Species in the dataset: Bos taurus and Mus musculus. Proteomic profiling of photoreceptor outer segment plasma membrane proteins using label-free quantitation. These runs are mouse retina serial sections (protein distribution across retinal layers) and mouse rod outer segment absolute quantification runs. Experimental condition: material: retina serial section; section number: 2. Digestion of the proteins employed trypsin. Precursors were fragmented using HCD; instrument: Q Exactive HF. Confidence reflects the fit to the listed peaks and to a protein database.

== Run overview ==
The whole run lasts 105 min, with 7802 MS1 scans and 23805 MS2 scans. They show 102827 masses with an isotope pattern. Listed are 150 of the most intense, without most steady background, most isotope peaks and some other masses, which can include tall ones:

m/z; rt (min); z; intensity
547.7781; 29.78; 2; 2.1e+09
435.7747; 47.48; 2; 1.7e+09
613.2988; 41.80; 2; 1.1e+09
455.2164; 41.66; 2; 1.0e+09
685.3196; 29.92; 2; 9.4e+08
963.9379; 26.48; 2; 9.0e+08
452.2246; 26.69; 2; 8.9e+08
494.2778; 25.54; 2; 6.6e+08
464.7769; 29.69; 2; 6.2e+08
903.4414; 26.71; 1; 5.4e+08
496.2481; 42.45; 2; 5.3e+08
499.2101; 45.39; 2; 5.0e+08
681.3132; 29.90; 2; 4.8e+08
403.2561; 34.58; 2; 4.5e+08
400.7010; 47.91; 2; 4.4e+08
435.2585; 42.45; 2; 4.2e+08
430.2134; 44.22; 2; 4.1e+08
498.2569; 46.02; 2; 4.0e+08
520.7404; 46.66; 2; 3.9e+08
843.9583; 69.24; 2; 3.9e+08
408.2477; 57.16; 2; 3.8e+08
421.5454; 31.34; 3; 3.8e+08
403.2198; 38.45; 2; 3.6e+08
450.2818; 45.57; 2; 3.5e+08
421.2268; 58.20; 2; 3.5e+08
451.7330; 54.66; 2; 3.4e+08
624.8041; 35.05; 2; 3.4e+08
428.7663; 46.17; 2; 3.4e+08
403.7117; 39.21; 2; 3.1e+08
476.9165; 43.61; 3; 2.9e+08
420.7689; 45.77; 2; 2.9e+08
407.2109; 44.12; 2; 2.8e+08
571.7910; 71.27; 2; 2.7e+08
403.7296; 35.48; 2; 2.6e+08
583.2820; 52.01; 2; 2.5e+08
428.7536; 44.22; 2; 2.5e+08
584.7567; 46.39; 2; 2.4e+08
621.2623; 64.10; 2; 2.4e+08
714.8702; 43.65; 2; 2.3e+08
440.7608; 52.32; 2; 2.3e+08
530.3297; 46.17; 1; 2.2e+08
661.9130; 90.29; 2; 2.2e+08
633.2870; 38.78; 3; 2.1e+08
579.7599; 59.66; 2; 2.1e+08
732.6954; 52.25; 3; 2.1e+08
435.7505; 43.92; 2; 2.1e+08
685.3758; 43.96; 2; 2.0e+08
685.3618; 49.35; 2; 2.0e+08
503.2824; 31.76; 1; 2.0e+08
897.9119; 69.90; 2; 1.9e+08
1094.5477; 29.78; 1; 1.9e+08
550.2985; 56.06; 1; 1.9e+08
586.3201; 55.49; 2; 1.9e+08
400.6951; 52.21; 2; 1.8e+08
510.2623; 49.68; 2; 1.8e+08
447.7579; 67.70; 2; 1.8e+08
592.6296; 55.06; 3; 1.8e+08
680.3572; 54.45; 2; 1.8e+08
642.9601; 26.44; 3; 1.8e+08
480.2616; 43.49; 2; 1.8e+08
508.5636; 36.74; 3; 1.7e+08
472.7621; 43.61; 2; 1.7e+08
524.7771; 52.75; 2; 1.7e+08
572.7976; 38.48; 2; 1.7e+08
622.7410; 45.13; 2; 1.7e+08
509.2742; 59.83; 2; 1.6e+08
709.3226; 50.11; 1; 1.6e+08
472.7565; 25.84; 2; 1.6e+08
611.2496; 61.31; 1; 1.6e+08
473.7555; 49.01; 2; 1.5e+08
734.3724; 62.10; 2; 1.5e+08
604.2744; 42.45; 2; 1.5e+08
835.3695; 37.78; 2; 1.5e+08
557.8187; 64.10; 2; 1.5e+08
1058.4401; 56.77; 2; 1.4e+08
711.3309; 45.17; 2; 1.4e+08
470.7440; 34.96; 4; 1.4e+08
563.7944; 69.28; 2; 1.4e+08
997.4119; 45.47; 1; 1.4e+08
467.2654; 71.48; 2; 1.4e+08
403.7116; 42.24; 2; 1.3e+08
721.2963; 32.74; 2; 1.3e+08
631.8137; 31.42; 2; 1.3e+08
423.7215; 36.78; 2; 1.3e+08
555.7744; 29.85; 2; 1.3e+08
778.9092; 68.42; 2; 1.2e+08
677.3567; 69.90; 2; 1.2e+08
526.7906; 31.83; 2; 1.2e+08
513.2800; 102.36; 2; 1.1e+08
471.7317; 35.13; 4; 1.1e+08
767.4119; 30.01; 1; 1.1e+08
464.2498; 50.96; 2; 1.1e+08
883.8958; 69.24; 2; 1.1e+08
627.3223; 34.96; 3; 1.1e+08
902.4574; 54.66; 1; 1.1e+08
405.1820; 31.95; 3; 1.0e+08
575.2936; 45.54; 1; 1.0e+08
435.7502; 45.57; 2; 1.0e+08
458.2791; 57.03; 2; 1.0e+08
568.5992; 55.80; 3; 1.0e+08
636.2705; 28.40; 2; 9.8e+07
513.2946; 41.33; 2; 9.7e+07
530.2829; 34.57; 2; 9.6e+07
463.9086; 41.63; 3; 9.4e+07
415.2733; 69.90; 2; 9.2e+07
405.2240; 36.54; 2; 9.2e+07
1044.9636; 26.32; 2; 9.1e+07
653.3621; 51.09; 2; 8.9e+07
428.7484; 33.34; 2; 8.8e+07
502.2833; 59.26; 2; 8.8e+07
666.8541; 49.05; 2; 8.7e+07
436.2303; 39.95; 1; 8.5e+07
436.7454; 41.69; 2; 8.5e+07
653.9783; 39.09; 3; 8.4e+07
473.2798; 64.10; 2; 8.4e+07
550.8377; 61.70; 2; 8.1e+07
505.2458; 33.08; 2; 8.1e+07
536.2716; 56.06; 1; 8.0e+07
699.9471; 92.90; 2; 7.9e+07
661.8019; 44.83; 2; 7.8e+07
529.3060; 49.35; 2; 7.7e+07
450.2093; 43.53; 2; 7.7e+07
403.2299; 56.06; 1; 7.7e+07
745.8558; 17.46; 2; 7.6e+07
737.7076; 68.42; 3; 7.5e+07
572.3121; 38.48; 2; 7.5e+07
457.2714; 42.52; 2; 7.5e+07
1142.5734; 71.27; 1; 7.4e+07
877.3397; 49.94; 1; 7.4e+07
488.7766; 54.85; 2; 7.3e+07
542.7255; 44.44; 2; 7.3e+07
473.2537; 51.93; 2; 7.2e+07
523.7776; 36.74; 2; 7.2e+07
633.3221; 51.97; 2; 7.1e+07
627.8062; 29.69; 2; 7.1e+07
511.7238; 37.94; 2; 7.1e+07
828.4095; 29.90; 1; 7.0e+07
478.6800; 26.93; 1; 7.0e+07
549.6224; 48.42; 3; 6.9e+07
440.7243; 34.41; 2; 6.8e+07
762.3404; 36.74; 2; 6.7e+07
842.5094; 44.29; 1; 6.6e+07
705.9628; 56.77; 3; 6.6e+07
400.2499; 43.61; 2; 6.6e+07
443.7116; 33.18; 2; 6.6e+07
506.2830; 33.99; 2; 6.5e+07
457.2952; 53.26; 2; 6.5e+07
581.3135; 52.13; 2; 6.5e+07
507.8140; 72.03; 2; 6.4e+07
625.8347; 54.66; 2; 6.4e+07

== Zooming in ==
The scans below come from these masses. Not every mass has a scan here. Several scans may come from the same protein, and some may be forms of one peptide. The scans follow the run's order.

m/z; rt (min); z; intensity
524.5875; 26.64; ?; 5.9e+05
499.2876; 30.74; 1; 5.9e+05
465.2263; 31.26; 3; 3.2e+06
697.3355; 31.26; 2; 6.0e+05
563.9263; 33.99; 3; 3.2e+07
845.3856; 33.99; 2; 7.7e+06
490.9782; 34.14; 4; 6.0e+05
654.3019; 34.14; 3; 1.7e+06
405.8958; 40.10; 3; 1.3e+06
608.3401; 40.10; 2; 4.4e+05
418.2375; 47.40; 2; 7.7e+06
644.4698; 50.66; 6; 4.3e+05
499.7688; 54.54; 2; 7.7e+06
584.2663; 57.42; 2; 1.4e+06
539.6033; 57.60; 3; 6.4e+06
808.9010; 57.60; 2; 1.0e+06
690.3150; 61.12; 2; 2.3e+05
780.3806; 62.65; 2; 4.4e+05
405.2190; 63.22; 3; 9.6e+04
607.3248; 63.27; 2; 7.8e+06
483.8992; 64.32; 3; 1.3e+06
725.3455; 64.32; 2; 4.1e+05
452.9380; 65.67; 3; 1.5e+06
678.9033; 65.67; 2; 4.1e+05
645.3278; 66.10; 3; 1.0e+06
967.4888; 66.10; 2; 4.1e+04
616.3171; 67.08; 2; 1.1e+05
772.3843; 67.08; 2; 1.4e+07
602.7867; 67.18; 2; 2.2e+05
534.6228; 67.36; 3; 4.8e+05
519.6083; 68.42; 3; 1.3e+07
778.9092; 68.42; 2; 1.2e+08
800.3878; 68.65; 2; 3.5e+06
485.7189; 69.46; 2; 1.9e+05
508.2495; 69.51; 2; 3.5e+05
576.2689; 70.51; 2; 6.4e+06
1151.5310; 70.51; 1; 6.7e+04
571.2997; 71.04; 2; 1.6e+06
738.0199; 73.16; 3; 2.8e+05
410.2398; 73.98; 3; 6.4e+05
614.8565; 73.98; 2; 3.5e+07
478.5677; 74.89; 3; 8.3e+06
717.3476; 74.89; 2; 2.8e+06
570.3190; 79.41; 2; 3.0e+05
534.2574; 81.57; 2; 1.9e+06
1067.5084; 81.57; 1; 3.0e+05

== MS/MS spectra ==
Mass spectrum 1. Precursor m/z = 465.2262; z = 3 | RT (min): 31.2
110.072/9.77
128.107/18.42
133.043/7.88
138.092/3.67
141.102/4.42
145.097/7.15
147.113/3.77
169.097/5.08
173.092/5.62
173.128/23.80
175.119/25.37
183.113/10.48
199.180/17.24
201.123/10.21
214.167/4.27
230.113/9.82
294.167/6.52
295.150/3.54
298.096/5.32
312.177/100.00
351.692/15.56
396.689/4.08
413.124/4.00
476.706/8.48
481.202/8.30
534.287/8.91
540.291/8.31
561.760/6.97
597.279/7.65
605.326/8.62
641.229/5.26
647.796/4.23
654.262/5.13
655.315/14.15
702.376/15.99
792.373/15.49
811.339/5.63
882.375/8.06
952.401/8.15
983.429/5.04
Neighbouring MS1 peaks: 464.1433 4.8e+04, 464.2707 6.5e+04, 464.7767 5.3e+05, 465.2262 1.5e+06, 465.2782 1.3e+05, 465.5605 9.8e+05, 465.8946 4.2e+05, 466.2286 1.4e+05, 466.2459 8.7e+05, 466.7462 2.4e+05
Top candidate: VTAGLC[+57.0215]HDIDHR (almost certain, 99%)
Assigned peaks: 110.07: imm H, 133.04: imm C(cam), 145.10: int TA-CO, 173.09: int TA, 173.13: a2, 175.12: y1, 183.11: b2-H2O, 201.12: b2, 230.11: int TAG, 294.17: y2-H2O, 295.15: y2-NH3, 298.10: int C[+57.0215]H, 312.18: y2, 396.69: y6++, 413.12: int C[+57.0215]HD, 476.71: y7++, 481.20: int HDID, 540.29: y4, 561.76: y9++, 597.28: y10++, 647.80: y11++, 655.32: y5, 792.37: y6, 952.40: y7

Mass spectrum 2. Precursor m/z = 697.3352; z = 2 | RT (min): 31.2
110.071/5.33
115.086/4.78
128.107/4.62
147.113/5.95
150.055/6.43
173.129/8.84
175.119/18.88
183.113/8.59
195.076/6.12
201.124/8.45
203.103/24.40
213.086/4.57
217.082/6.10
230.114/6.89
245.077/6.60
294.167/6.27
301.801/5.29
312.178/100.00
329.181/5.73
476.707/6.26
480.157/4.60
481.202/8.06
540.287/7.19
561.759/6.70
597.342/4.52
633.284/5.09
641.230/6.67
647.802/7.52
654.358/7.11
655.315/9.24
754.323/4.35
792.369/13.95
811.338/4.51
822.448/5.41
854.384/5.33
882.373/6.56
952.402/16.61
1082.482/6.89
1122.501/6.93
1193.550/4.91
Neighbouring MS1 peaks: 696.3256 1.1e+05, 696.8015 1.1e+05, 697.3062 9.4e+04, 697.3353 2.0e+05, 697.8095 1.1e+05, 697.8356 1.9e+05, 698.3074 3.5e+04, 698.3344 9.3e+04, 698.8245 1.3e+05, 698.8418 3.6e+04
Same neutral mass as scan 1, at another charge and at about the same time. The peaks in common include that scan's y2, y4, y5, y6, y7, y7++, y9++ and y11++.
Top candidate: VTAGLC[+57.0215]HDIDHR (almost certain, 99%)
Assigned peaks: 110.07: imm H, 173.13: a2, 175.12: y1, 183.11: b2-H2O, 201.12: b2, 230.11: int TAG, 294.17: y2-H2O, 312.18: y2, 329.18: b4, 476.71: y7++, 481.20: int HDID, 540.29: y4, 561.76: y9++, 647.80: y11++, 655.32: y5, 792.37: y6, 854.38: b8, 952.40: y7, 1082.48: b10, 1122.50: y9, 1193.55: y10

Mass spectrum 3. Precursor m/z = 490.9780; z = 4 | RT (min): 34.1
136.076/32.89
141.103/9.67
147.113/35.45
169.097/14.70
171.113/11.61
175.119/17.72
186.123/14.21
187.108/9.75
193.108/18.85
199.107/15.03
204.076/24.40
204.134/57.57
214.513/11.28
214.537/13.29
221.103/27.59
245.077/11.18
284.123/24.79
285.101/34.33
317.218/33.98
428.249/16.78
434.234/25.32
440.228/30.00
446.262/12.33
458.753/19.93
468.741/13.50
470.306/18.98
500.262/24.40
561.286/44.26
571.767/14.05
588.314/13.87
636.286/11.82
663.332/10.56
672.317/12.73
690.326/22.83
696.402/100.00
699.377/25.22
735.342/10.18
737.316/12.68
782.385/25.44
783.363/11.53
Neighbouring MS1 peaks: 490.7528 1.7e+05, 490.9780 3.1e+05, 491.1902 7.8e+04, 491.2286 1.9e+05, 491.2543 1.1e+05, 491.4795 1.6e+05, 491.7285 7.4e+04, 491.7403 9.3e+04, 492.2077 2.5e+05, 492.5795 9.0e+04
Top candidate: DRLGKEPADC[+57.0215]EEDELGK (almost certain, 99%)
Assigned peaks: 147.11: y1, 186.12: y2-H2O, 187.11: y2-NH3, 204.13: y2, 284.12: int PAD, 317.22: y3, 428.25: y4-H2O, 434.23: b8++, 446.26: y4, 561.29: y5, 571.77: b10++, 636.29: b11++, 672.32: y6-H2O, 690.33: y6, 699.38: b6

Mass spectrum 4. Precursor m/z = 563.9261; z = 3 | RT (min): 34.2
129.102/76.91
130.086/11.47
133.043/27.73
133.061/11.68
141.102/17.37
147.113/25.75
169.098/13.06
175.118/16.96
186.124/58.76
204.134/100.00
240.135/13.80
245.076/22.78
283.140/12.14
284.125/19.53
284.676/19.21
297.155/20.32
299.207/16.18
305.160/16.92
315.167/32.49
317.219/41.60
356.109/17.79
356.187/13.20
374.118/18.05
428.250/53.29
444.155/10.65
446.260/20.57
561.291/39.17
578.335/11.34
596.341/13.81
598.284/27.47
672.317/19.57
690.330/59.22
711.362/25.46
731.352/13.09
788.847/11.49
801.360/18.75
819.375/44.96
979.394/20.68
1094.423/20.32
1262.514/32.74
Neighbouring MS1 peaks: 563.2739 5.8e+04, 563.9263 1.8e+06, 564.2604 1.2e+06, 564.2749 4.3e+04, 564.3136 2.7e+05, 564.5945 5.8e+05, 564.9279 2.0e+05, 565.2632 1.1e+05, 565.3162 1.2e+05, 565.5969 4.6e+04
Compared with scan 3, this peptide measures about 271.13 Da lighter. Shared peaks include scan 3's y1, y2, y3, y4, y5 and y6. Moved by the same mass: scan 3's b6 to 428.25 (b4 here).
Top candidate: LGKEPADC[+57.0215]EEDELGK (almost certain, 99%)
Assigned peaks: 129.10: y1-H2O, 130.09: y1-NH3, 133.04: imm C(cam), 141.10: b3-H2O++, 147.11: y1, 169.10: int PA, 186.12: y2-H2O, 204.13: y2, 245.08: int ED, 284.13: int PAD, 297.16: int GKE-H2O, 299.21: b3, 315.17: int GKE, 317.22: y3, 356.11: int EED-H2O, 356.19: b7++, 374.12: int EED, 428.25: b4, 444.16: int PADC[+57.0215], 446.26: y4, 561.29: y5, 578.34: b6-H2O, 596.34: b6, 672.32: y6-H2O, 690.33: y6, 711.36: b7, 788.85: y14++, 801.36: y7-H2O, 819.38: y7, 979.39: y8, 1094.42: y9, 1262.51: y11

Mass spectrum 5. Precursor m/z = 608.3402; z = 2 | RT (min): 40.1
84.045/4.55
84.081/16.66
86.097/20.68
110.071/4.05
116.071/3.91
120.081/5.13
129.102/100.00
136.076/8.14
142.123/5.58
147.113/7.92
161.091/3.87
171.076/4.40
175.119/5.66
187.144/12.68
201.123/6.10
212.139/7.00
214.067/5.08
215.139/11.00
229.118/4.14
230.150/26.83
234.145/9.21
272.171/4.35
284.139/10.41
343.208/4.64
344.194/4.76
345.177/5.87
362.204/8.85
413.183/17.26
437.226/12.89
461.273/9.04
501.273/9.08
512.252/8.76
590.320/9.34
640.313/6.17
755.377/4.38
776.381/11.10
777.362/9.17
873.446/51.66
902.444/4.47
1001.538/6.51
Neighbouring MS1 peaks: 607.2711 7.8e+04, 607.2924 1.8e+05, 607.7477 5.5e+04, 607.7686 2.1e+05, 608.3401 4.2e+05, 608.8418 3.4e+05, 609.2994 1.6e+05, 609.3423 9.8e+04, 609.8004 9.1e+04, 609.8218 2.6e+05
Top candidate: ITKPWEVQSK (almost certain, 99%)
Assigned peaks: 84.05: imm E-H2O, 84.08: imm K-NH3, 86.10: imm L/I, 129.10: y1-H2O, 147.11: y1, 187.14: a2, 201.12: int EV-CO, 212.14: int TK-H2O, 215.14: b2, 229.12: int EV, 230.15: int TK, 234.15: y2, 284.14: int PW, 344.19: y3-H2O, 345.18: y3-NH3, 362.20: y3, 413.18: int PWE, 437.23: y7++, 461.27: y4, 501.27: y8++, 512.25: int PWEV, 590.32: y5, 640.31: int PWEVQ, 873.45: y7, 1001.54: y8

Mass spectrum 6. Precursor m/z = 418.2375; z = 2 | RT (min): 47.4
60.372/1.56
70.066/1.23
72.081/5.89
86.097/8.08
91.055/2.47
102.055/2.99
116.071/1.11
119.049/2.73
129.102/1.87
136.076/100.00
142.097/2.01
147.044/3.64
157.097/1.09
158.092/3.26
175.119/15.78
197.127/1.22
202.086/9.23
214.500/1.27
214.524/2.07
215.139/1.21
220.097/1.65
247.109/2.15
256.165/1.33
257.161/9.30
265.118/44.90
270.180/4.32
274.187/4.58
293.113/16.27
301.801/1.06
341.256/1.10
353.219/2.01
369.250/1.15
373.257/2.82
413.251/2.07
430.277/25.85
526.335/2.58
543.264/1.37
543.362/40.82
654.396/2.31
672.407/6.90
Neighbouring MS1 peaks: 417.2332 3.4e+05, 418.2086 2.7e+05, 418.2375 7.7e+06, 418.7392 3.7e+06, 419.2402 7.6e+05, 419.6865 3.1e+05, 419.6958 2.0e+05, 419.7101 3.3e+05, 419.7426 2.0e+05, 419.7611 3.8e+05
Top candidate: YELGVVR (almost certain, 99%)
Assigned peaks: 72.08: imm V, 86.10: imm L/I, 102.06: imm E, 129.10: int GV-CO, 136.08: imm Y, 157.10: int GV, 158.09: y1-NH3, 175.12: y1, 256.17: int GVV, 257.16: y2-NH3, 265.12: a2, 270.18: int LGV, 274.19: y2, 293.11: b2, 369.25: int LGVV, 373.26: y3, 413.25: y4-NH3, 430.28: y4, 526.34: y5-NH3, 543.36: y5, 654.40: y6-H2O, 672.41: y6

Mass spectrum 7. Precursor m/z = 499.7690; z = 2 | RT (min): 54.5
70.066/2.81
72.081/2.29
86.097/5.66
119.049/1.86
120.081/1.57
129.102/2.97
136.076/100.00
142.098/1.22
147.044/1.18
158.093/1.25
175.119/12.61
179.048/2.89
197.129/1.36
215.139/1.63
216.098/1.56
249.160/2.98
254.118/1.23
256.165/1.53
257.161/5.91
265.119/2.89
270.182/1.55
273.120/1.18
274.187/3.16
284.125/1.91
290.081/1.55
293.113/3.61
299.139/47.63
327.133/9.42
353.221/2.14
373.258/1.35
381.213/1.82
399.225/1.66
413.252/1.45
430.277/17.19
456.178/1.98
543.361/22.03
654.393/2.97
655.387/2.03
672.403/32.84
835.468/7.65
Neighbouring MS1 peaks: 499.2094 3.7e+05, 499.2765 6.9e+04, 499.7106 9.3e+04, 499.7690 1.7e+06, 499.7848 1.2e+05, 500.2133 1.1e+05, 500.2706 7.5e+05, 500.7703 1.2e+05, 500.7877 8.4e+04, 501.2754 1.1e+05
Against scan 6, this peptide measures about 163.06 Da heavier. The peaks in common include scan 6's y1, y2, y3, y4, y5 and y6. Shifted by that mass: that scan's b2 to 456.18 (b3 here).
Top candidate: YYELGVVR (almost certain, 99%)
Assigned peaks: 72.08: imm V, 86.10: imm L/I, 136.08: imm Y, 158.09: y1-NH3, 175.12: y1, 256.17: int GVV, 257.16: y2-NH3, 265.12: int YE-CO, 270.18: int LGV, 274.19: y2, 293.11: int YE, 299.14: a2, 327.13: b2, 373.26: y3, 399.23: int ELGV, 413.25: y4-NH3, 430.28: y4, 456.18: b3, 543.36: y5, 654.39: y6-H2O, 672.40: y6, 835.47: y7

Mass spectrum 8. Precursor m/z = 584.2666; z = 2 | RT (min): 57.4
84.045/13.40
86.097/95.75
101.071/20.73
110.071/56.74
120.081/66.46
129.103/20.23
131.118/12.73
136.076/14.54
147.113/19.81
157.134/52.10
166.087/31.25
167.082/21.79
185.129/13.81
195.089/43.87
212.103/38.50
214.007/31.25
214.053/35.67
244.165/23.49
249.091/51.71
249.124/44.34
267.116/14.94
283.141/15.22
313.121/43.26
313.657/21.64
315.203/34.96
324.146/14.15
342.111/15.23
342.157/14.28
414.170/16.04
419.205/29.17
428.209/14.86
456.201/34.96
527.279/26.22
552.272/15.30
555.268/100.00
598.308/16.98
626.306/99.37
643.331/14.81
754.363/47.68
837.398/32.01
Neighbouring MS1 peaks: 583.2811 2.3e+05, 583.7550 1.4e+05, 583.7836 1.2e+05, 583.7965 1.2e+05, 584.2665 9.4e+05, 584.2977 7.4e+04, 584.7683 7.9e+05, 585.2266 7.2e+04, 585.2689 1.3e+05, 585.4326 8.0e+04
Top candidate: HGFNVAQTM[+15.9949]F (almost certain, 99%)
Assigned peaks: 84.05: imm Q-NH3, 101.07: imm Q, 110.07: imm H, 120.08: imm F, 166.09: y1, 195.09: b2, 249.09: int TM[+15.9949], 249.12: y2-CH4SO, 313.12: y2, 313.66: b6++, 324.15: b3-H2O, 342.16: b3, 414.17: y3, 419.21: b8-H2O++, 428.21: b8++, 456.20: b4, 552.27: p-CH4SO++, 555.27: b5, 598.31: a6, 626.31: b6, 754.36: b7, 837.40: b8-H2O

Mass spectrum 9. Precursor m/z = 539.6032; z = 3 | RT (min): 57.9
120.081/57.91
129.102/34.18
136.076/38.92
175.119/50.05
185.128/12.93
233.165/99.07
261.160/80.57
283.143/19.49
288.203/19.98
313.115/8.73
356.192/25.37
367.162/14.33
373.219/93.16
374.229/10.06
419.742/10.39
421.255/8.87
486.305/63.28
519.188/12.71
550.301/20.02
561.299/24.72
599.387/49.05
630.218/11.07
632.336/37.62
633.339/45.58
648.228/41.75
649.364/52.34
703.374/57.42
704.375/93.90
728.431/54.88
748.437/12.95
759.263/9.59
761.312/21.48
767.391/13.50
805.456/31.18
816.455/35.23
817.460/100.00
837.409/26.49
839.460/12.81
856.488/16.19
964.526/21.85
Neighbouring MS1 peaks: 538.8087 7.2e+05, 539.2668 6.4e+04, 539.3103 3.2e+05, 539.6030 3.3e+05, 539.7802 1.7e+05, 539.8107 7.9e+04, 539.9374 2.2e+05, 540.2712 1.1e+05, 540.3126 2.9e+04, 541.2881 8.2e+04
Top candidate: C[+57.0215]DKDEIQEILPTR (almost certain, 99%)
Assigned peaks: 175.12: y1, 356.19: y3-NH3, 373.22: y3, 419.74: y7-H2O++, 486.31: y4, 519.19: b4, 599.39: y5, 630.22: b5-H2O, 648.23: b5, 728.43: y6, 761.31: b6, 839.46: y7-NH3, 856.49: y7

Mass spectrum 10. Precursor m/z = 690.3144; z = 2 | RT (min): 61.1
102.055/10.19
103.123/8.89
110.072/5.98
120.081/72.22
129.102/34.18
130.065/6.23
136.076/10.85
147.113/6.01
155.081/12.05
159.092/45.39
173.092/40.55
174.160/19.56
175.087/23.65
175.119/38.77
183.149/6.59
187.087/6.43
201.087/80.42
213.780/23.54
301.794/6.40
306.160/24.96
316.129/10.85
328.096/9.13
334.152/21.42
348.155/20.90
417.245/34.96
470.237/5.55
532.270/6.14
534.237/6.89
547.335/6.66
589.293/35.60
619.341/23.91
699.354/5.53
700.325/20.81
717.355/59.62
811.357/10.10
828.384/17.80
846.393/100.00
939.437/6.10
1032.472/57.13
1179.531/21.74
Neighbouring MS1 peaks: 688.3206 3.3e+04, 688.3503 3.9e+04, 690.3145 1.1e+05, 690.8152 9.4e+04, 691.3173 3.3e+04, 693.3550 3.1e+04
Top candidate: AEFWEQGDLER (almost certain, 99%)
Assigned peaks: 102.06: imm E, 120.08: imm F, 159.09: imm W, 173.09: a2, 175.12: y1, 201.09: b2, 306.16: int FW-CO, 316.13: int WE, 334.15: int FW, 348.16: b3, 417.25: y3, 532.27: y4, 534.24: b4, 589.29: y5, 700.33: y6-NH3, 717.36: y6, 828.38: y7-H2O, 846.39: y7, 1032.47: y8, 1179.53: y9

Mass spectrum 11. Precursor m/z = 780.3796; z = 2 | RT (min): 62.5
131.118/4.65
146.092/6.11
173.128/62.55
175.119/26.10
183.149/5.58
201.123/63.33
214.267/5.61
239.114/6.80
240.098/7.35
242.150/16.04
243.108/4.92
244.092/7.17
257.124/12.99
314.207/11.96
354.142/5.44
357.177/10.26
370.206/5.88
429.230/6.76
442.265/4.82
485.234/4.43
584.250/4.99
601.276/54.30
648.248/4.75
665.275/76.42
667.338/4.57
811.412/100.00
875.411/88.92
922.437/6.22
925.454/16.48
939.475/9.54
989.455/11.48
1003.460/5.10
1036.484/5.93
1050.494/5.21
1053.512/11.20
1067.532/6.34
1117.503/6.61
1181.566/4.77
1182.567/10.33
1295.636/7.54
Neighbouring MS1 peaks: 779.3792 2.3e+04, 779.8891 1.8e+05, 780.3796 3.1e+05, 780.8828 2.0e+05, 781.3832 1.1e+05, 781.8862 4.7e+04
Top candidate: TVLDQQPIPMM[+15.9949]DR (more likely than not, 65%); or TVLDQQPIPM[+15.9949]MDR (less likely, 30%)
Localization is not certain.
Assigned peaks (top candidate): 173.13: a2, 175.12: y1, 201.12: b2, 244.09: int DQ, 257.12: int QQ, 314.21: b3, 357.18: int LDQ, 429.23: b4, 485.23: int LDQQ, 601.28: y5-CH4SO, 648.25: y5-NH3, 665.28: y5, 667.34: b6-H2O, 811.41: y7-CH4SO, 875.41: y7, 939.48: y8-CH4SO, 1067.53: y9-CH4SO, 1295.64: y11-CH4SO

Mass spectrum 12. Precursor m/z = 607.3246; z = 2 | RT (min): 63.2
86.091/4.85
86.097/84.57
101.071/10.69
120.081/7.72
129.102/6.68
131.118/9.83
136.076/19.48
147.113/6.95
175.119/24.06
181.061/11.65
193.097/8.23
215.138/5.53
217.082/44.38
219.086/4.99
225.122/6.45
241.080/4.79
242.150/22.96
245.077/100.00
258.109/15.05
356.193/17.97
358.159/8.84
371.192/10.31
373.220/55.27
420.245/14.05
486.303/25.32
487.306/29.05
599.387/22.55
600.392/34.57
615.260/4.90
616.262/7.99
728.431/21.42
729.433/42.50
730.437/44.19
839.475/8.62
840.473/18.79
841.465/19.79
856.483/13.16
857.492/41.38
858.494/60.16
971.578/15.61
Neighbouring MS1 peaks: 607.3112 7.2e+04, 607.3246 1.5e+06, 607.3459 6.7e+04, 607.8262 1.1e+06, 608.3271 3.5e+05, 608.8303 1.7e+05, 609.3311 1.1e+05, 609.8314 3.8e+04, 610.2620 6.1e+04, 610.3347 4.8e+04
Compared with scan 9, this peptide measures about 403.15 Da lighter. Shared peaks include that scan's y1, y3, y4, y5, y6 and y7. Shifted by that mass: scan 9's b5 to 245.08 (b2 here), b6 to 358.16 (b3 here).
Top candidate: DEIQEILPTR (almost certain, 99%)
Assigned peaks: 86.10: imm L/I, 101.07: imm Q, 175.12: y1, 217.08: a2, 242.15: int IQ, 245.08: b2, 258.11: int QE, 356.19: y3-NH3, 358.16: b3, 371.19: int EIQ, 373.22: y3, 486.30: y4, 599.39: y5, 615.26: b5, 728.43: y6, 856.48: y7

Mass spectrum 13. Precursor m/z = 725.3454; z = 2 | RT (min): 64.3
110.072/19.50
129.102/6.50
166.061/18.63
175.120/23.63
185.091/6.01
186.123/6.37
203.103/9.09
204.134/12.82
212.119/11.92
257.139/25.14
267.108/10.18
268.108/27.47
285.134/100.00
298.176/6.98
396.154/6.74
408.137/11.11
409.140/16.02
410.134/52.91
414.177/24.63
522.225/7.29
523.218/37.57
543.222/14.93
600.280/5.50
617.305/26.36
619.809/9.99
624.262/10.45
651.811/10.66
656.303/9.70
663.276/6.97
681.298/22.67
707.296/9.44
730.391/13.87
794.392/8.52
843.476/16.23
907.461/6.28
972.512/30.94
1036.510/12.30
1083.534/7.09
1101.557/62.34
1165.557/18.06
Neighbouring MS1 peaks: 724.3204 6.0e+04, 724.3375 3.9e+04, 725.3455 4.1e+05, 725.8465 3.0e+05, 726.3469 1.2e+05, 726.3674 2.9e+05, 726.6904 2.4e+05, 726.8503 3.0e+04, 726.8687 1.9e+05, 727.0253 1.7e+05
Top candidate: FHEEILPM[+15.9949]FDR (almost certain, 99%)
Assigned peaks: 110.07: imm H, 175.12: y1, 257.14: a2, 285.13: b2, 396.15: int HEE, 414.18: b3, 543.22: b4, 617.31: y5-CH4SO, 619.81: y10-CH4SO++, 651.81: y10++, 656.30: b5, 681.30: y5, 730.39: y6-CH4SO, 794.39: y6, 843.48: y7-CH4SO, 907.46: y7, 972.51: y8-CH4SO, 1036.51: y8, 1101.56: y9-CH4SO, 1165.56: y9

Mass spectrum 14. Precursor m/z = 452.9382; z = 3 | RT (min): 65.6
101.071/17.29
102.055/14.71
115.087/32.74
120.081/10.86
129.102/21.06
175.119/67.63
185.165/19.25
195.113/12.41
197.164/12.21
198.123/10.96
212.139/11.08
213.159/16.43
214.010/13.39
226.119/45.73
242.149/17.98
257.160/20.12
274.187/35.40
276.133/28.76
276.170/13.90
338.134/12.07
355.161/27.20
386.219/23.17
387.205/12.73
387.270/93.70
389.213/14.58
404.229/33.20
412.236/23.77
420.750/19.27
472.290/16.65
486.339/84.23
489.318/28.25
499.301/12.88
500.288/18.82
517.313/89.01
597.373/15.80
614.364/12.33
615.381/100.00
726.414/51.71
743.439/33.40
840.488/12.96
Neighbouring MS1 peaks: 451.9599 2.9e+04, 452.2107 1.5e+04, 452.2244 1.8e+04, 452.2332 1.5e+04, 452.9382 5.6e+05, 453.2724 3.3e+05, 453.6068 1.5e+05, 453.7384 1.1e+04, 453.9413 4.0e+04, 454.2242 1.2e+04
Top candidate: KFQIPQEVLVR (almost certain, 99%)
Assigned peaks: 101.07: imm Q, 102.06: imm E, 120.08: imm F, 175.12: y1, 185.17: int VL-CO, 198.12: int PQ-CO, 213.16: int VL, 226.12: int PQ, 242.15: int QI, 257.16: y2-NH3, 274.19: y2, 276.13: int FQ, 276.17: b2, 355.16: int PQE, 386.22: b3-H2O, 387.21: b3-NH3, 387.27: y3, 404.23: b3, 412.24: y7-NH3++, 420.75: y7++, 486.34: y4, 489.32: a4, 499.30: b4-H2O, 500.29: b4-NH3, 517.31: b4, 597.37: y5-H2O, 614.36: b5, 615.38: y5, 726.41: y6-NH3, 743.44: y6, 840.49: y7

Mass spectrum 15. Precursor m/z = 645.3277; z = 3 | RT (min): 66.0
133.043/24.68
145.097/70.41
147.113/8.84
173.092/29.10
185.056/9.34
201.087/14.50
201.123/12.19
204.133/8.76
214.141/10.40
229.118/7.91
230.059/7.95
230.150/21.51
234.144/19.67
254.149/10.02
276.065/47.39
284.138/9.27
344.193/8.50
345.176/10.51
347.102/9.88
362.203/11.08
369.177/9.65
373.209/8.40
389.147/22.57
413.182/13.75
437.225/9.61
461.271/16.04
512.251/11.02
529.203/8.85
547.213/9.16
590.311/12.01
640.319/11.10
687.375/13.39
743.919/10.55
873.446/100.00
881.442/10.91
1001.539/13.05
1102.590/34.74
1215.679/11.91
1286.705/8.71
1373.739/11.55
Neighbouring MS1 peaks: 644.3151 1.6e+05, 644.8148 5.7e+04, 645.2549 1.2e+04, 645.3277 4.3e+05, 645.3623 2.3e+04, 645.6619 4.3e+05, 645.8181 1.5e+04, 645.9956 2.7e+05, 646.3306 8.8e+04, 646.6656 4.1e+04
Relative to scan 5, the neutral mass is about 718.30 Da heavier. Recurring here: scan 5's y1, y2, y3, y4, y5, y7, y7++ and y8.
Top candidate: TAC[+57.0215]DLSAITKPWEVQSK (almost certain, 99%)
Assigned peaks: 133.04: imm C(cam), 145.10: a2, 147.11: y1, 173.09: b2, 201.12: int LS, 229.12: int DL, 230.15: int TK, 234.14: y2, 276.07: int C[+57.0215]D, 284.14: int PW, 344.19: y3-H2O, 345.18: y3-NH3, 347.10: int AC[+57.0215]D, 362.20: y3, 373.21: int SAIT, 389.15: int C[+57.0215]DL, 413.18: int PWE, 437.23: y7++, 461.27: y4, 512.25: int PWEV, 590.31: y5, 687.38: y12++, 743.92: y13++, 873.45: y7, 881.44: y15++, 1001.54: y8, 1102.59: y9, 1215.68: y10, 1286.71: y11, 1373.74: y12

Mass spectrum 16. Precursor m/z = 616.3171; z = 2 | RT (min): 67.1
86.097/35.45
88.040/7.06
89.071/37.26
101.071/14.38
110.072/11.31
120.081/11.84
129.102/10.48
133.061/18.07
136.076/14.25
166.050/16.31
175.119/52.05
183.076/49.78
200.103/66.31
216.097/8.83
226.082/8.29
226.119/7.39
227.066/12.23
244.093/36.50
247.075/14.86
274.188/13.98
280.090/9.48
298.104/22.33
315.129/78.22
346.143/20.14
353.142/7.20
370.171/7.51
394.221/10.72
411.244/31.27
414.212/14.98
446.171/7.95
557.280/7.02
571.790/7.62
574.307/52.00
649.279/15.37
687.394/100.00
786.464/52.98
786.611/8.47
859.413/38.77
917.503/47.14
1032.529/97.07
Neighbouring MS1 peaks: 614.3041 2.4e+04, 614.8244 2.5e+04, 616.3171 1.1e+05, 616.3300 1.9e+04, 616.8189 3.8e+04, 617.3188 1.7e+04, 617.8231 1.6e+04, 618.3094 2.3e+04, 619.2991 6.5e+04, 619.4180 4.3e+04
Top candidate: AQDMVLYHVR (almost certain, 99%)
Assigned peaks: 86.10: imm L/I, 88.04: imm D, 101.07: imm Q, 110.07: imm H, 136.08: imm Y, 175.12: y1, 183.08: b2-NH3, 200.10: b2, 216.10: int QD-CO, 244.09: int QD, 247.08: int DM, 274.19: y2, 298.10: b3-NH3, 315.13: b3, 346.14: int DMV, 394.22: y3-NH3, 411.24: y3, 414.21: int LYH, 446.17: b4, 557.28: y4-NH3, 571.79: y9-H2O++, 574.31: y4, 687.39: y5, 786.46: y6, 917.50: y7, 1032.53: y8

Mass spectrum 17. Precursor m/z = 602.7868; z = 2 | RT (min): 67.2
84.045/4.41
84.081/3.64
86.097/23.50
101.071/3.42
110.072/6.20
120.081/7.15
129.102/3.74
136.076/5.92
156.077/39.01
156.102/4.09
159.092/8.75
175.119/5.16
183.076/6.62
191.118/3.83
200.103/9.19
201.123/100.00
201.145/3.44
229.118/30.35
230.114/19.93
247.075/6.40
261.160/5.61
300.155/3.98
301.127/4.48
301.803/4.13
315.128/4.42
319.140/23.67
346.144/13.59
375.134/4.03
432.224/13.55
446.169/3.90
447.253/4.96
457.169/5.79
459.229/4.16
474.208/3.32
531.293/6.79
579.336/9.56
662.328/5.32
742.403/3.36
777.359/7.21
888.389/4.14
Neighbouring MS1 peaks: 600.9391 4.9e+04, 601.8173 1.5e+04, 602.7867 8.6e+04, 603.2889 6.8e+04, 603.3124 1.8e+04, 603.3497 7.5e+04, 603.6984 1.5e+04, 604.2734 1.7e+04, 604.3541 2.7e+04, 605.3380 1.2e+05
Top candidate: DIAQDMVLYH (almost certain, 99%)
Assigned peaks: 84.05: imm Q-NH3, 86.10: imm L/I, 101.07: imm Q, 110.07: imm H, 136.08: imm Y, 156.08: y1, 200.10: int AQ, 201.12: a2, 229.12: b2, 247.08: int DM, 300.16: b3, 301.13: y2-H2O, 315.13: int AQD, 319.14: y2, 346.14: int DMV, 375.13: int QDM, 432.22: y3, 446.17: int AQDM, 459.23: int DMVL, 531.29: y4, 662.33: y5, 777.36: y6, 888.39: y7-NH3

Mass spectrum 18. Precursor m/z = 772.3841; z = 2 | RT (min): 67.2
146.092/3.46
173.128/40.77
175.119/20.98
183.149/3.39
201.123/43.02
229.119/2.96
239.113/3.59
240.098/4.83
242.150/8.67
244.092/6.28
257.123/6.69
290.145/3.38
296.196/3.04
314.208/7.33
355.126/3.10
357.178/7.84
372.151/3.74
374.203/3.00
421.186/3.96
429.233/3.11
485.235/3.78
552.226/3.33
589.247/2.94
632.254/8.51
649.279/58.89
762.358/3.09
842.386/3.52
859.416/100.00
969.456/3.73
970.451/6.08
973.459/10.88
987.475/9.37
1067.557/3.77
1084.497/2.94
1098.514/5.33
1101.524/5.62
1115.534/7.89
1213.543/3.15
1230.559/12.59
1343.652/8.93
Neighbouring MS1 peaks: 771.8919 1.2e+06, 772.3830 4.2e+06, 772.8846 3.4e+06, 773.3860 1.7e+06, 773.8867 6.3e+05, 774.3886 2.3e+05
Top candidate: TVLDQQPIPMMDR (almost certain, 99%)
Assigned peaks: 173.13: a2, 175.12: y1, 201.12: b2, 229.12: int LD, 244.09: int DQ, 257.12: int QQ, 290.15: y2, 296.20: b3-H2O, 314.21: b3, 357.18: int LDQ, 372.15: int DQQ, 421.19: y3, 429.23: b4, 485.24: y8-H2O++, 552.23: y4, 632.25: y5-NH3, 649.28: y5, 762.36: y6, 842.39: y7-NH3, 859.42: y7, 969.46: y8-H2O, 970.45: y8-NH3, 987.48: y8, 1098.51: y9-NH3, 1115.53: y9, 1213.54: y10-NH3, 1230.56: y10, 1343.65: y11

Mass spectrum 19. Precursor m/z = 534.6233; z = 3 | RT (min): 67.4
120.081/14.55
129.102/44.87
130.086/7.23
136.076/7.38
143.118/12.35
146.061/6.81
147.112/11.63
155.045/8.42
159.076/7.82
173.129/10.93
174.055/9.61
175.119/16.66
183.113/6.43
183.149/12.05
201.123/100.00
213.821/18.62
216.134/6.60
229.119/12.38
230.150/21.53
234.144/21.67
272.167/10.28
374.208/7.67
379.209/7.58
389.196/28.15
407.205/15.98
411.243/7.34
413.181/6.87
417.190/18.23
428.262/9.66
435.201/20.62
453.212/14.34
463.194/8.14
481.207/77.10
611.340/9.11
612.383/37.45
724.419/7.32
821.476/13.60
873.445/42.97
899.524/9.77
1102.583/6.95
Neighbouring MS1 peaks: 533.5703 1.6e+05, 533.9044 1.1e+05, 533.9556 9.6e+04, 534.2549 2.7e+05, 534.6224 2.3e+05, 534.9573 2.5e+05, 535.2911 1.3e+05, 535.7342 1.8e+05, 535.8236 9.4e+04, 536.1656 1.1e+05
Against scan 15, this peptide measures about 332.11 Da lighter. Shared peaks include that scan's y1, y2, y7 and y9.
Top candidate: DLSAITKPWEVQSK (highly likely, 90%)
Assigned peaks: 129.10: y1-H2O, 130.09: y1-NH3, 147.11: y1, 201.12: a2, 216.13: y2-H2O, 229.12: b2, 234.14: y2, 413.18: int PWE, 873.45: y7, 1102.58: y9

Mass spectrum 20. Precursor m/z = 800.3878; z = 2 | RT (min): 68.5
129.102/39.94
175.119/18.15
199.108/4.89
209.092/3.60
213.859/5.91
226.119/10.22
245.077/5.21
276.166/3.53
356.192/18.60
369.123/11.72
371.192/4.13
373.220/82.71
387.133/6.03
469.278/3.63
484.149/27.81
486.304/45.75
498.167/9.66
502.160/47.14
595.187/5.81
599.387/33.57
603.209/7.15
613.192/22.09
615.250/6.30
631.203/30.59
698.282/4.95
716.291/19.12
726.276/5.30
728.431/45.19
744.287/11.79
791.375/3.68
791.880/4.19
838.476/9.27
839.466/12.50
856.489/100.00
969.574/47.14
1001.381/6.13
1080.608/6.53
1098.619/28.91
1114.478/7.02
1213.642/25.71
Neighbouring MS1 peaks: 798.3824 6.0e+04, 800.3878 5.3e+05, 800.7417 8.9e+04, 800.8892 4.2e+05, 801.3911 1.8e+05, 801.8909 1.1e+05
Against scan 9, this peptide measures about 17.03 Da lighter. The peaks in common include scan 9's y1, y3, y4, y5, y6 and y7. Moved by the same mass: that scan's b4 to 502.16, b5 to 631.20, b6 to 744.29.
Top candidate: C[+39.9949]DKDEIQEILPTR (more likely than not, 70%)
Assigned peaks: 175.12: y1, 199.11: int PT, 245.08: int DE, 276.17: y2, 356.19: y3-NH3, 369.12: b3-H2O, 371.19: int EIQ, 373.22: y3, 387.13: b3, 469.28: y4-NH3, 484.15: b4-H2O, 486.30: y4, 502.16: b4, 599.39: y5, 603.21: a5, 613.19: b5-H2O, 631.20: b5, 716.29: a6, 726.28: b6-H2O, 728.43: y6, 744.29: b6, 791.88: p-NH3++, 838.48: y7-H2O, 839.47: y7-NH3, 856.49: y7, 969.57: y8, 1001.38: b8, 1080.61: y9-H2O, 1098.62: y9, 1114.48: b9, 1213.64: y10

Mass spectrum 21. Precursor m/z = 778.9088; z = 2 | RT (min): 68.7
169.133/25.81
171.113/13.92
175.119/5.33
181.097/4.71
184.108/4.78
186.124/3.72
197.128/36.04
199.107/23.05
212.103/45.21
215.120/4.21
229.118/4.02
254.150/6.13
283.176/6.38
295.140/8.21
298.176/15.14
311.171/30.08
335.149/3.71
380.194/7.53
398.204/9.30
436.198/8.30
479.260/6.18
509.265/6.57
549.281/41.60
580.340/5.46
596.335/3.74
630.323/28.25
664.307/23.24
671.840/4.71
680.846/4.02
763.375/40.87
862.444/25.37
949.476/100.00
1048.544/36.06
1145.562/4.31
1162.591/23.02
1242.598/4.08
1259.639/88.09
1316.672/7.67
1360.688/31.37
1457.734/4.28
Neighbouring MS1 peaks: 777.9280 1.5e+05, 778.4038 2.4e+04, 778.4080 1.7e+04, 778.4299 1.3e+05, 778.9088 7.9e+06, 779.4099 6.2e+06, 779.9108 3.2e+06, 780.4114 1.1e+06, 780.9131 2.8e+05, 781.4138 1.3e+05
Top candidate: VPTPNVSVVDLTC[+57.0215]R (almost certain, 99%)
Assigned peaks: 169.13: a2, 171.11: int PT-CO, 175.12: y1, 181.10: int PT-H2O, 184.11: int PN-CO, 197.13: b2, 199.11: int PT, 212.10: int PN, 229.12: int DL, 298.18: b3, 311.17: int PNV, 335.15: y2, 398.20: int PNVS, 436.20: y3, 549.28: y4, 596.34: int PNVSVV, 630.32: y11++, 664.31: y5, 671.84: y12-H2O++, 680.85: y12++, 763.38: y6, 862.44: y7, 949.48: y8, 1048.54: y9, 1145.56: y10-NH3, 1162.59: y10, 1259.64: y11, 1360.69: y12, 1457.73: y13

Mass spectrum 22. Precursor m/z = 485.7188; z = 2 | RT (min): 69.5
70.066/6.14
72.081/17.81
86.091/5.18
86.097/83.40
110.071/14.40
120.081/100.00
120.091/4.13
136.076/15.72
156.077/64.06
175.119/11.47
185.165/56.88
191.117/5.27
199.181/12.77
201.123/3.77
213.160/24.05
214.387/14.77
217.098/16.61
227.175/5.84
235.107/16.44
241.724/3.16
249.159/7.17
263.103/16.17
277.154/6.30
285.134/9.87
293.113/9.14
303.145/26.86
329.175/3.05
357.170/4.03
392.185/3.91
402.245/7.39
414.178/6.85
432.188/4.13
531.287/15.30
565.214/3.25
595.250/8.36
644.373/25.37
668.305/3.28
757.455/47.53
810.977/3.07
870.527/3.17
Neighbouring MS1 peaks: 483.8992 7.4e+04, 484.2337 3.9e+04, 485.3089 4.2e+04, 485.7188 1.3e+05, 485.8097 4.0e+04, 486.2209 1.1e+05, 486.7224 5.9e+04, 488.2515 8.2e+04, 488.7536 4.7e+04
Top candidate: FDIYEFH (almost certain, 99%)
Assigned peaks: 86.10: imm L/I, 110.07: imm H, 120.08: imm F, 136.08: imm Y, 156.08: y1, 235.11: a2, 249.16: int IY-CO, 263.10: b2, 277.15: int IY, 285.13: y2-H2O, 293.11: int YE, 303.15: y2, 392.19: int DIY, 414.18: y3-H2O, 432.19: y3, 595.25: y4

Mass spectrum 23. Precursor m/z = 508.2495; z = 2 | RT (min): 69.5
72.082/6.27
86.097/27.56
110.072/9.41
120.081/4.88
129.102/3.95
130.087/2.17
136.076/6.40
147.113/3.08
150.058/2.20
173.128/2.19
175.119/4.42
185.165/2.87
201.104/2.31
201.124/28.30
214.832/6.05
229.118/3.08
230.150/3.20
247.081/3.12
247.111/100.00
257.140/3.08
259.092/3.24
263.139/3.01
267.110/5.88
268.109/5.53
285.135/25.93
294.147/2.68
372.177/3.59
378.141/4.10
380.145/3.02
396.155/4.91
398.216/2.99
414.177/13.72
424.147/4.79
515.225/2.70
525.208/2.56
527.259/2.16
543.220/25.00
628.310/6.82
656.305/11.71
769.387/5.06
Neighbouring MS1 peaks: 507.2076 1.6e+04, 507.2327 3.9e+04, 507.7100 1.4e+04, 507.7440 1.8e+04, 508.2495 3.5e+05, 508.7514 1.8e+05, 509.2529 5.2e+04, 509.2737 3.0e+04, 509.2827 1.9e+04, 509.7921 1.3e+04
Compared with scan 13, the neutral mass is about 434.19 Da lighter. The peaks in common include that scan's b2, b3, b4 and b5. Shifted by that mass: that scan's y5 to 247.11 (y2 here).
Top candidate: FHEEILPM (almost certain, 99%)
Assigned peaks: 86.10: imm L/I, 110.07: imm H, 120.08: imm F, 150.06: y1, 247.11: y2, 257.14: a2, 259.09: int EE, 267.11: int HE, 285.14: b2, 372.18: int EEI, 378.14: int HEE-H2O, 396.16: int HEE, 414.18: b3, 515.23: a4, 525.21: b4-H2O, 543.22: b4, 628.31: a5, 656.31: b5, 769.39: b6

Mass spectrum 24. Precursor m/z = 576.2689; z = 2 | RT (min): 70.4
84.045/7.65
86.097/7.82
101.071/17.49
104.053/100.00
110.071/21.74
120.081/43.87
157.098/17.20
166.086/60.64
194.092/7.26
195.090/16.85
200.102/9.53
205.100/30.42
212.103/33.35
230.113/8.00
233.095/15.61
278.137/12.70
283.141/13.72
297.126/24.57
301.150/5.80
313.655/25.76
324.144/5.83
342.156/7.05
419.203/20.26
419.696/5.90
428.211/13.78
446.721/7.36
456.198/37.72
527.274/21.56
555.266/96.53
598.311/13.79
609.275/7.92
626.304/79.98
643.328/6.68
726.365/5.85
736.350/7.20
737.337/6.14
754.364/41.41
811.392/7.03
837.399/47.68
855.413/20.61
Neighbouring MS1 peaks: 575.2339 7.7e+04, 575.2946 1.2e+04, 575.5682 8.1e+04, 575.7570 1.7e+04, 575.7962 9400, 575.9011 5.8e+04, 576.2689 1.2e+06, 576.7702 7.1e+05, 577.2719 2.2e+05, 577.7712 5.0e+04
Against scan 8, this peptide measures about 16.00 Da lighter. The peaks in common include scan 8's b3, b4, b5, b6, b6++, b7, b8++ and y1. Moved by the same mass: that scan's y2 to 297.13.
Top candidate: HGFNVAQTMF (almost certain, 99%)
Assigned peaks: 84.05: imm Q-NH3, 101.07: imm Q, 104.05: imm M, 110.07: imm H, 120.08: imm F, 166.09: y1, 195.09: b2, 200.10: int AQ, 205.10: int TM-CO, 212.10: int QT-H2O, 230.11: int QT, 233.10: int TM, 278.14: b5++, 283.14: int AQT-H2O, 297.13: y2, 301.15: int AQT, 313.66: b6++, 324.14: b3-H2O, 342.16: b3, 419.20: b8-H2O++, 419.70: b8-NH3++, 428.21: b8++, 456.20: b4, 527.27: a5, 555.27: b5, 598.31: a6, 609.28: b6-NH3, 626.30: b6, 726.37: a7, 736.35: b7-H2O, 737.34: b7-NH3, 754.36: b7, 837.40: b8-H2O, 855.41: b8

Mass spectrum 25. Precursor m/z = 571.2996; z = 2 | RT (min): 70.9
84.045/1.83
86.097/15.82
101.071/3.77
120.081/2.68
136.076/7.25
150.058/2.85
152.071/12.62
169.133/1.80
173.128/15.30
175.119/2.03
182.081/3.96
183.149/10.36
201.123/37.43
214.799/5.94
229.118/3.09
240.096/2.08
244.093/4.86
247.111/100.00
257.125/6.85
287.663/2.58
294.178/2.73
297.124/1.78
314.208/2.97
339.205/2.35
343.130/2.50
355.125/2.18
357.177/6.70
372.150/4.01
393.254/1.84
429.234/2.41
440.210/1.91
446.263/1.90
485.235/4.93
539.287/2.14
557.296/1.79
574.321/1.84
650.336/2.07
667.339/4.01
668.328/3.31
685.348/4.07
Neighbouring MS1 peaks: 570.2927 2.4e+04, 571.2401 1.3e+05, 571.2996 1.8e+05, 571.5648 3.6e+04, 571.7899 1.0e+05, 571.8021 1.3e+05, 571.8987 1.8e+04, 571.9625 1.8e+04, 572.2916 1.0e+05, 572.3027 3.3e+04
Against scan 18, the neutral mass is about 402.17 Da lighter. The peaks in common include that scan's b2, b3 and b4. Moved by the same mass: scan 18's y4 to 150.06 (y1 here), y5 to 247.11 (y2 here).
Top candidate: TVLDQQPIPM (almost certain, 99%)
Assigned peaks: 84.05: imm Q-NH3, 86.10: imm L/I, 101.07: imm Q, 150.06: y1, 173.13: a2, 201.12: b2, 229.12: int LD, 244.09: int DQ, 247.11: y2, 257.13: int QQ, 314.21: b3, 339.21: int QPI, 357.18: int LDQ, 372.15: int DQQ, 429.23: b4, 485.24: int LDQQ, 539.29: b5-H2O, 557.30: b5, 667.34: b6-H2O, 668.33: b6-NH3, 685.35: b6

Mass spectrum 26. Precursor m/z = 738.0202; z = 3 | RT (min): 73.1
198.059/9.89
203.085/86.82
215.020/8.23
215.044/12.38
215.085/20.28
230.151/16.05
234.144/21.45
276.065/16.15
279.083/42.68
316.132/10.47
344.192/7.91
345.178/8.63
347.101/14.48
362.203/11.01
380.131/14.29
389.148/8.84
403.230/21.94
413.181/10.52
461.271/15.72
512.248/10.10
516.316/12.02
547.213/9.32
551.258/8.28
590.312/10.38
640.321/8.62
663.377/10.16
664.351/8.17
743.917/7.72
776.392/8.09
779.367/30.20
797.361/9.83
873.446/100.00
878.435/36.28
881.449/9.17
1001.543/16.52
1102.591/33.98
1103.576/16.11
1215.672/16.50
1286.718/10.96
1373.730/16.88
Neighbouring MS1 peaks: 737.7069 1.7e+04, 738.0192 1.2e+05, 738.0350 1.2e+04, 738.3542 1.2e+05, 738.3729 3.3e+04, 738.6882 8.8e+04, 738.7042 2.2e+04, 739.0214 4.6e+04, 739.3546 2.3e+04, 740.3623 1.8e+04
Compared with scan 15, the neutral mass is about 278.08 Da heavier. Shared peaks include scan 15's y7, y8, y9, y10, y11, y12, y13++ and y15++.
Top candidate: MM[+15.9949]TAC[+57.0215]DLSAITKPWEVQSK (about even, 50%); or M[+15.9949]MTAC[+57.0215]DLSAITKPWEVQSK (about even, 50%)
Localization is not certain.
Assigned peaks (top candidate): 215.09: b2-CH4SO, 230.15: int TK, 234.14: y2, 276.07: int C[+57.0215]D, 279.08: b2, 316.13: b3-CH4SO, 344.19: y3-H2O, 345.18: y3-NH3, 347.10: int AC[+57.0215]D, 362.20: y3, 380.13: b3, 389.15: int C[+57.0215]DL, 413.18: int PWE, 461.27: y4, 512.25: int PWEV, 590.31: y5, 743.92: y13++, 776.39: y6, 873.45: y7, 881.45: y15++, 1001.54: y8, 1102.59: y9, 1215.67: y10, 1286.72: y11, 1373.73: y12

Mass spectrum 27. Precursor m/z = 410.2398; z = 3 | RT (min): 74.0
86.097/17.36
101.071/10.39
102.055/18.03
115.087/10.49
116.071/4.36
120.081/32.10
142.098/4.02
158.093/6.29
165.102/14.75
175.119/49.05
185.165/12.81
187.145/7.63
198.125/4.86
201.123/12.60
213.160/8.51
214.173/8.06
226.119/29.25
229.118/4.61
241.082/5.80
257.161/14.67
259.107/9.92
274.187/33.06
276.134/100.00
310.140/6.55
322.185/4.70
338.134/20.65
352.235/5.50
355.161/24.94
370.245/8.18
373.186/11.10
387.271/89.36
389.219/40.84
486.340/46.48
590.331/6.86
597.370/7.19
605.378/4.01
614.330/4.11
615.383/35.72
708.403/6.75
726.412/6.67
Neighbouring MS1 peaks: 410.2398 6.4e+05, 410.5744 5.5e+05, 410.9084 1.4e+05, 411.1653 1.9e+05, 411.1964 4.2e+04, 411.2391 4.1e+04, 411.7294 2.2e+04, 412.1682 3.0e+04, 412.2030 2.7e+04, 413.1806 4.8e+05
Compared with scan 14, this peptide measures about 128.10 Da lighter. Shared peaks include that scan's y1, y2, y3, y4 and y5. Moved by the same mass: scan 14's b3 to 276.13 (b2 here), b4 to 389.22 (b3 here).
Top candidate: FQIPQEVLVR (almost certain, 99%)
Assigned peaks: 86.10: imm L/I, 101.07: imm Q, 102.06: imm E, 120.08: imm F, 158.09: y1-NH3, 175.12: y1, 185.17: int VL-CO, 198.13: int PQ-CO, 201.12: int EV-CO, 213.16: int VL, 226.12: int PQ, 229.12: int EV, 257.16: y2-NH3, 259.11: b2-NH3, 274.19: y2, 276.13: b2, 355.16: int PQE, 370.25: y3-NH3, 387.27: y3, 389.22: b3, 486.34: y4, 597.37: y5-H2O, 614.33: b5, 615.38: y5, 726.41: y6-NH3

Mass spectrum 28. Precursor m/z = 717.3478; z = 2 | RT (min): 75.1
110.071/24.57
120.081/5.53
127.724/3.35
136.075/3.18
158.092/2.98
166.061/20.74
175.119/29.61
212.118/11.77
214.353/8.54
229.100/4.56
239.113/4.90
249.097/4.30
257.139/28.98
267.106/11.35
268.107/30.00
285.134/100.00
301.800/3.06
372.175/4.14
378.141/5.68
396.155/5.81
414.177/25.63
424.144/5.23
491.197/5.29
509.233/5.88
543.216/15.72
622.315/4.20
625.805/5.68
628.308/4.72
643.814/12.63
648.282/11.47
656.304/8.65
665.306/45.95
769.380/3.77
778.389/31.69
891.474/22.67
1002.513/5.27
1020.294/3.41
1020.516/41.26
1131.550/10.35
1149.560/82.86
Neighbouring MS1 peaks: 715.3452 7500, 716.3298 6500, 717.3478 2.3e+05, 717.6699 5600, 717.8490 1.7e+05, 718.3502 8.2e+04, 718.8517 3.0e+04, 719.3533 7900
Relative to scan 13, the neutral mass is about 16.00 Da lighter. Shared peaks include that scan's b2, b3, b4, b5 and y1. Shifted by that mass: scan 13's y5 to 665.31, y6 to 778.39, y7 to 891.47, y8 to 1020.52, y9 to 1149.56.
Top candidate: FHEEILPMFDR (almost certain, 99%)
Assigned peaks: 110.07: imm H, 120.08: imm F, 158.09: y1-NH3, 175.12: y1, 229.10: int PM, 239.11: int HE-CO, 249.10: int HE-H2O, 257.14: a2, 267.11: int HE, 285.13: b2, 372.18: int EEI, 414.18: b3, 491.20: int PMFD, 509.23: int HEEI, 543.22: b4, 628.31: a5, 643.81: y10++, 648.28: y5-NH3, 656.30: b5, 665.31: y5, 769.38: b6, 778.39: y6, 891.47: y7, 1002.51: y8-H2O, 1020.52: y8, 1131.55: y9-H2O, 1149.56: y9

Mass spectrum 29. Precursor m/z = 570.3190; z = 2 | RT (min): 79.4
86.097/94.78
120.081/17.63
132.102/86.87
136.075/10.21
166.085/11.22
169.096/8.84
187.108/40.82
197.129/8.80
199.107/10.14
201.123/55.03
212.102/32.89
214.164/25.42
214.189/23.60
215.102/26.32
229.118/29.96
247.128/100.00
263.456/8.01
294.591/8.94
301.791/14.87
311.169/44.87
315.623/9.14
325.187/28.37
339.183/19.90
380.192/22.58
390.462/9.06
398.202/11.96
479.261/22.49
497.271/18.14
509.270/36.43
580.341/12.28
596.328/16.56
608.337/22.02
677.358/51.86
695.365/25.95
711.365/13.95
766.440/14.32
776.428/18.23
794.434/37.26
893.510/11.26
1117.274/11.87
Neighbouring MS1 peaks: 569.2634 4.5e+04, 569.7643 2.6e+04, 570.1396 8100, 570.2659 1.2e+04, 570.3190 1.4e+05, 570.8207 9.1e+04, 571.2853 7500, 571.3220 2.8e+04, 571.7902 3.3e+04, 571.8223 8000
Compared with scan 21, this peptide measures about 417.18 Da lighter. Recurring here: scan 21's b2. Moved by the same mass: scan 21's y4 to 132.10 (y1 here), y5 to 247.13 (y2 here).
Top candidate: VPTPNVSVVDL (almost certain, 99%)
Assigned peaks: 86.10: imm L/I, 132.10: y1, 169.10: int VS-H2O, 187.11: int VS, 197.13: b2, 199.11: int PT, 212.10: int PN, 215.10: int VD, 229.12: y2-H2O, 247.13: y2, 311.17: int PNV, 398.20: int PNVS, 497.27: int PNVSV, 509.27: b5, 580.34: a6, 608.34: b6, 677.36: b7-H2O, 695.37: b7, 766.44: a8, 776.43: b8-H2O, 794.43: b8, 893.51: b9

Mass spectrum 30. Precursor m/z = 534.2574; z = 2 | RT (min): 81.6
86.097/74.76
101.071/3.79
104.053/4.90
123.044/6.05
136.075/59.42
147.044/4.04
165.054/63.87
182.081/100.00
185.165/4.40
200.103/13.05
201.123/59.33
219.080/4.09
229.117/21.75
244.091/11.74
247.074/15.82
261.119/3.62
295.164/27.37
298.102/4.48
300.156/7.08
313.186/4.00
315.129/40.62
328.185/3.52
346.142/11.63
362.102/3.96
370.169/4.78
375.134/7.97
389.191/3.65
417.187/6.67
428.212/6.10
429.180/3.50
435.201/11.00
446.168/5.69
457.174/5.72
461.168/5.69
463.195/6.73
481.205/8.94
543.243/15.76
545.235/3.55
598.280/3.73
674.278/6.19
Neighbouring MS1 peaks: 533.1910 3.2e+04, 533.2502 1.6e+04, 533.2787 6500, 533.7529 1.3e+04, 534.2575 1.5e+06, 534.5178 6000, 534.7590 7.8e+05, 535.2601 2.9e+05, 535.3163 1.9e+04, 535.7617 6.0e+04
Compared with scan 17, this peptide measures about 137.06 Da lighter. Recurring here: that scan's b2 and b3. Moved by the same mass: scan 17's y2 to 182.08 (y1 here), y3 to 295.16 (y2 here).
Top candidate: DIAQDMVLY (almost certain, 99%)
Assigned peaks: 86.10: imm L/I, 101.07: imm Q, 104.05: imm M, 136.08: imm Y, 182.08: y1, 200.10: int AQ, 201.12: a2, 219.08: int DM-CO, 229.12: b2, 244.09: int QD, 247.07: int DM, 295.16: y2, 300.16: b3, 313.19: int IAQ, 315.13: int AQD, 346.14: int DMV, 375.13: int QDM, 428.21: b4, 446.17: int AQDM, 543.24: b5, 674.28: b6

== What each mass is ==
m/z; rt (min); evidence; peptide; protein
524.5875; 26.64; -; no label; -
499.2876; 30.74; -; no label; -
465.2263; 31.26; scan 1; VTAGLC[+57.0215]HDIDHR; Pde6b
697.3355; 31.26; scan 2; VTAGLC[+57.0215]HDIDHR; Pde6b
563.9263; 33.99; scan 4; LGKEPADC[+57.0215]EEDELGK; Pde6b
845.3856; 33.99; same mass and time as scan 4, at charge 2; LGKEPADC[+57.0215]EEDELGK; Pde6b
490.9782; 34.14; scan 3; DRLGKEPADC[+57.0215]EEDELGK; Pde6b
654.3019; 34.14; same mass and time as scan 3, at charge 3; DRLGKEPADC[+57.0215]EEDELGK; Pde6b
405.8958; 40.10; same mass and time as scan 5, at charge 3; ITKPWEVQSK; Pde6b (or a close relative)
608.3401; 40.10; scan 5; ITKPWEVQSK; Pde6b (or a close relative)
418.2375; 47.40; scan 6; YELGVVR; Pde6b
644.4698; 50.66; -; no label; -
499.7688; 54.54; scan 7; YYELGVVR; Pde6b
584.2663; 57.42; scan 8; HGFNVAQTM[+15.9949]F; Pde6b
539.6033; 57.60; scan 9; C[+57.0215]DKDEIQEILPTR; Pde6b
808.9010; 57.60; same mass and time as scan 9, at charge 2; C[+57.0215]DKDEIQEILPTR; Pde6b
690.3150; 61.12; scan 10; AEFWEQGDLER; Pde6b (or a close relative)
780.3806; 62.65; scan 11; TVLDQQPIPMM[+15.9949]DR (site uncertain); Pde6b
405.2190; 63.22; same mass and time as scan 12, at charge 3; DEIQEILPTR; Pde6b
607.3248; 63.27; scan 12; DEIQEILPTR; Pde6b
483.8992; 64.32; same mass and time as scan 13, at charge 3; FHEEILPM[+15.9949]FDR; Pde6b
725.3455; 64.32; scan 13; FHEEILPM[+15.9949]FDR; Pde6b
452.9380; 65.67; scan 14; KFQIPQEVLVR; Pde6b
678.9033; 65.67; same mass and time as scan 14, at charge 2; KFQIPQEVLVR; Pde6b
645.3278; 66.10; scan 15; TAC[+57.0215]DLSAITKPWEVQSK; Pde6b (or a close relative)
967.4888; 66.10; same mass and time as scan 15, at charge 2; TAC[+57.0215]DLSAITKPWEVQSK; Pde6b (or a close relative)
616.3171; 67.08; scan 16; AQDMVLYHVR; Pde6b
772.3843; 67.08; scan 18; TVLDQQPIPMMDR; Pde6b
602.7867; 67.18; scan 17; DIAQDMVLYH; Pde6b
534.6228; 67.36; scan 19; DLSAITKPWEVQSK; Pde6b (or a close relative)
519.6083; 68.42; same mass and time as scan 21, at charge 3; VPTPNVSVVDLTC[+57.0215]R; Gapdh (or a close relative)
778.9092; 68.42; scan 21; VPTPNVSVVDLTC[+57.0215]R; Gapdh (or a close relative)
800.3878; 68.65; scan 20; C[+39.9949]DKDEIQEILPTR (uncertain); Pde6b, if the peptide is right
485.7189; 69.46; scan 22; FDIYEFH; Pde6b
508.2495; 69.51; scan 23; FHEEILPM; Pde6b
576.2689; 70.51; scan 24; HGFNVAQTMF; Pde6b
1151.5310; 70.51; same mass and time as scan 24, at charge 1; HGFNVAQTMF; Pde6b
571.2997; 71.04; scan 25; TVLDQQPIPM; Pde6b
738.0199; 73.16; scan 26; MM[+15.9949]TAC[+57.0215]DLSAITKPWEVQSK (site uncertain); Pde6b (or a close relative)
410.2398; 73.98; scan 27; FQIPQEVLVR; Pde6b
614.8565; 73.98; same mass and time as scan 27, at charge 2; FQIPQEVLVR; Pde6b
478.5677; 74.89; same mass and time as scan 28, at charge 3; FHEEILPMFDR; Pde6b
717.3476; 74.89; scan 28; FHEEILPMFDR; Pde6b
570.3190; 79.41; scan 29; VPTPNVSVVDL; Gapdh (or a close relative)
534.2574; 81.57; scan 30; DIAQDMVLY; Pde6b
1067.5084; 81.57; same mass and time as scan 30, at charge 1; DIAQDMVLY; Pde6b

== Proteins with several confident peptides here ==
- Scans 1, 2, 3, 4, 5, 6, 7, 8, 9, 10, 11, 12, 13, 14, 15, 16, 17, 18, 19, 22, 23, 24, 25, 26, 27, 28 and 30: 23 peptides of Rod cGMP-specific 3',5'-cyclic phosphodiesterase subunit beta (Pde6b, P23440). These scans cover residues 446-487, 499-505, 524-542, 561-570, 591-602, 713-731, 738-761 and 789-799 of its 856 residues. 5 of the peptides could also come from a close relative. Scan 20 may belong here too.
- Scans 21 and 29: 2 peptides of Glyceraldehyde-3-phosphate dehydrogenase (Gapdh, P16858). These scans cover residues 233-246 of its 333 residues. Each could also come from a close relative.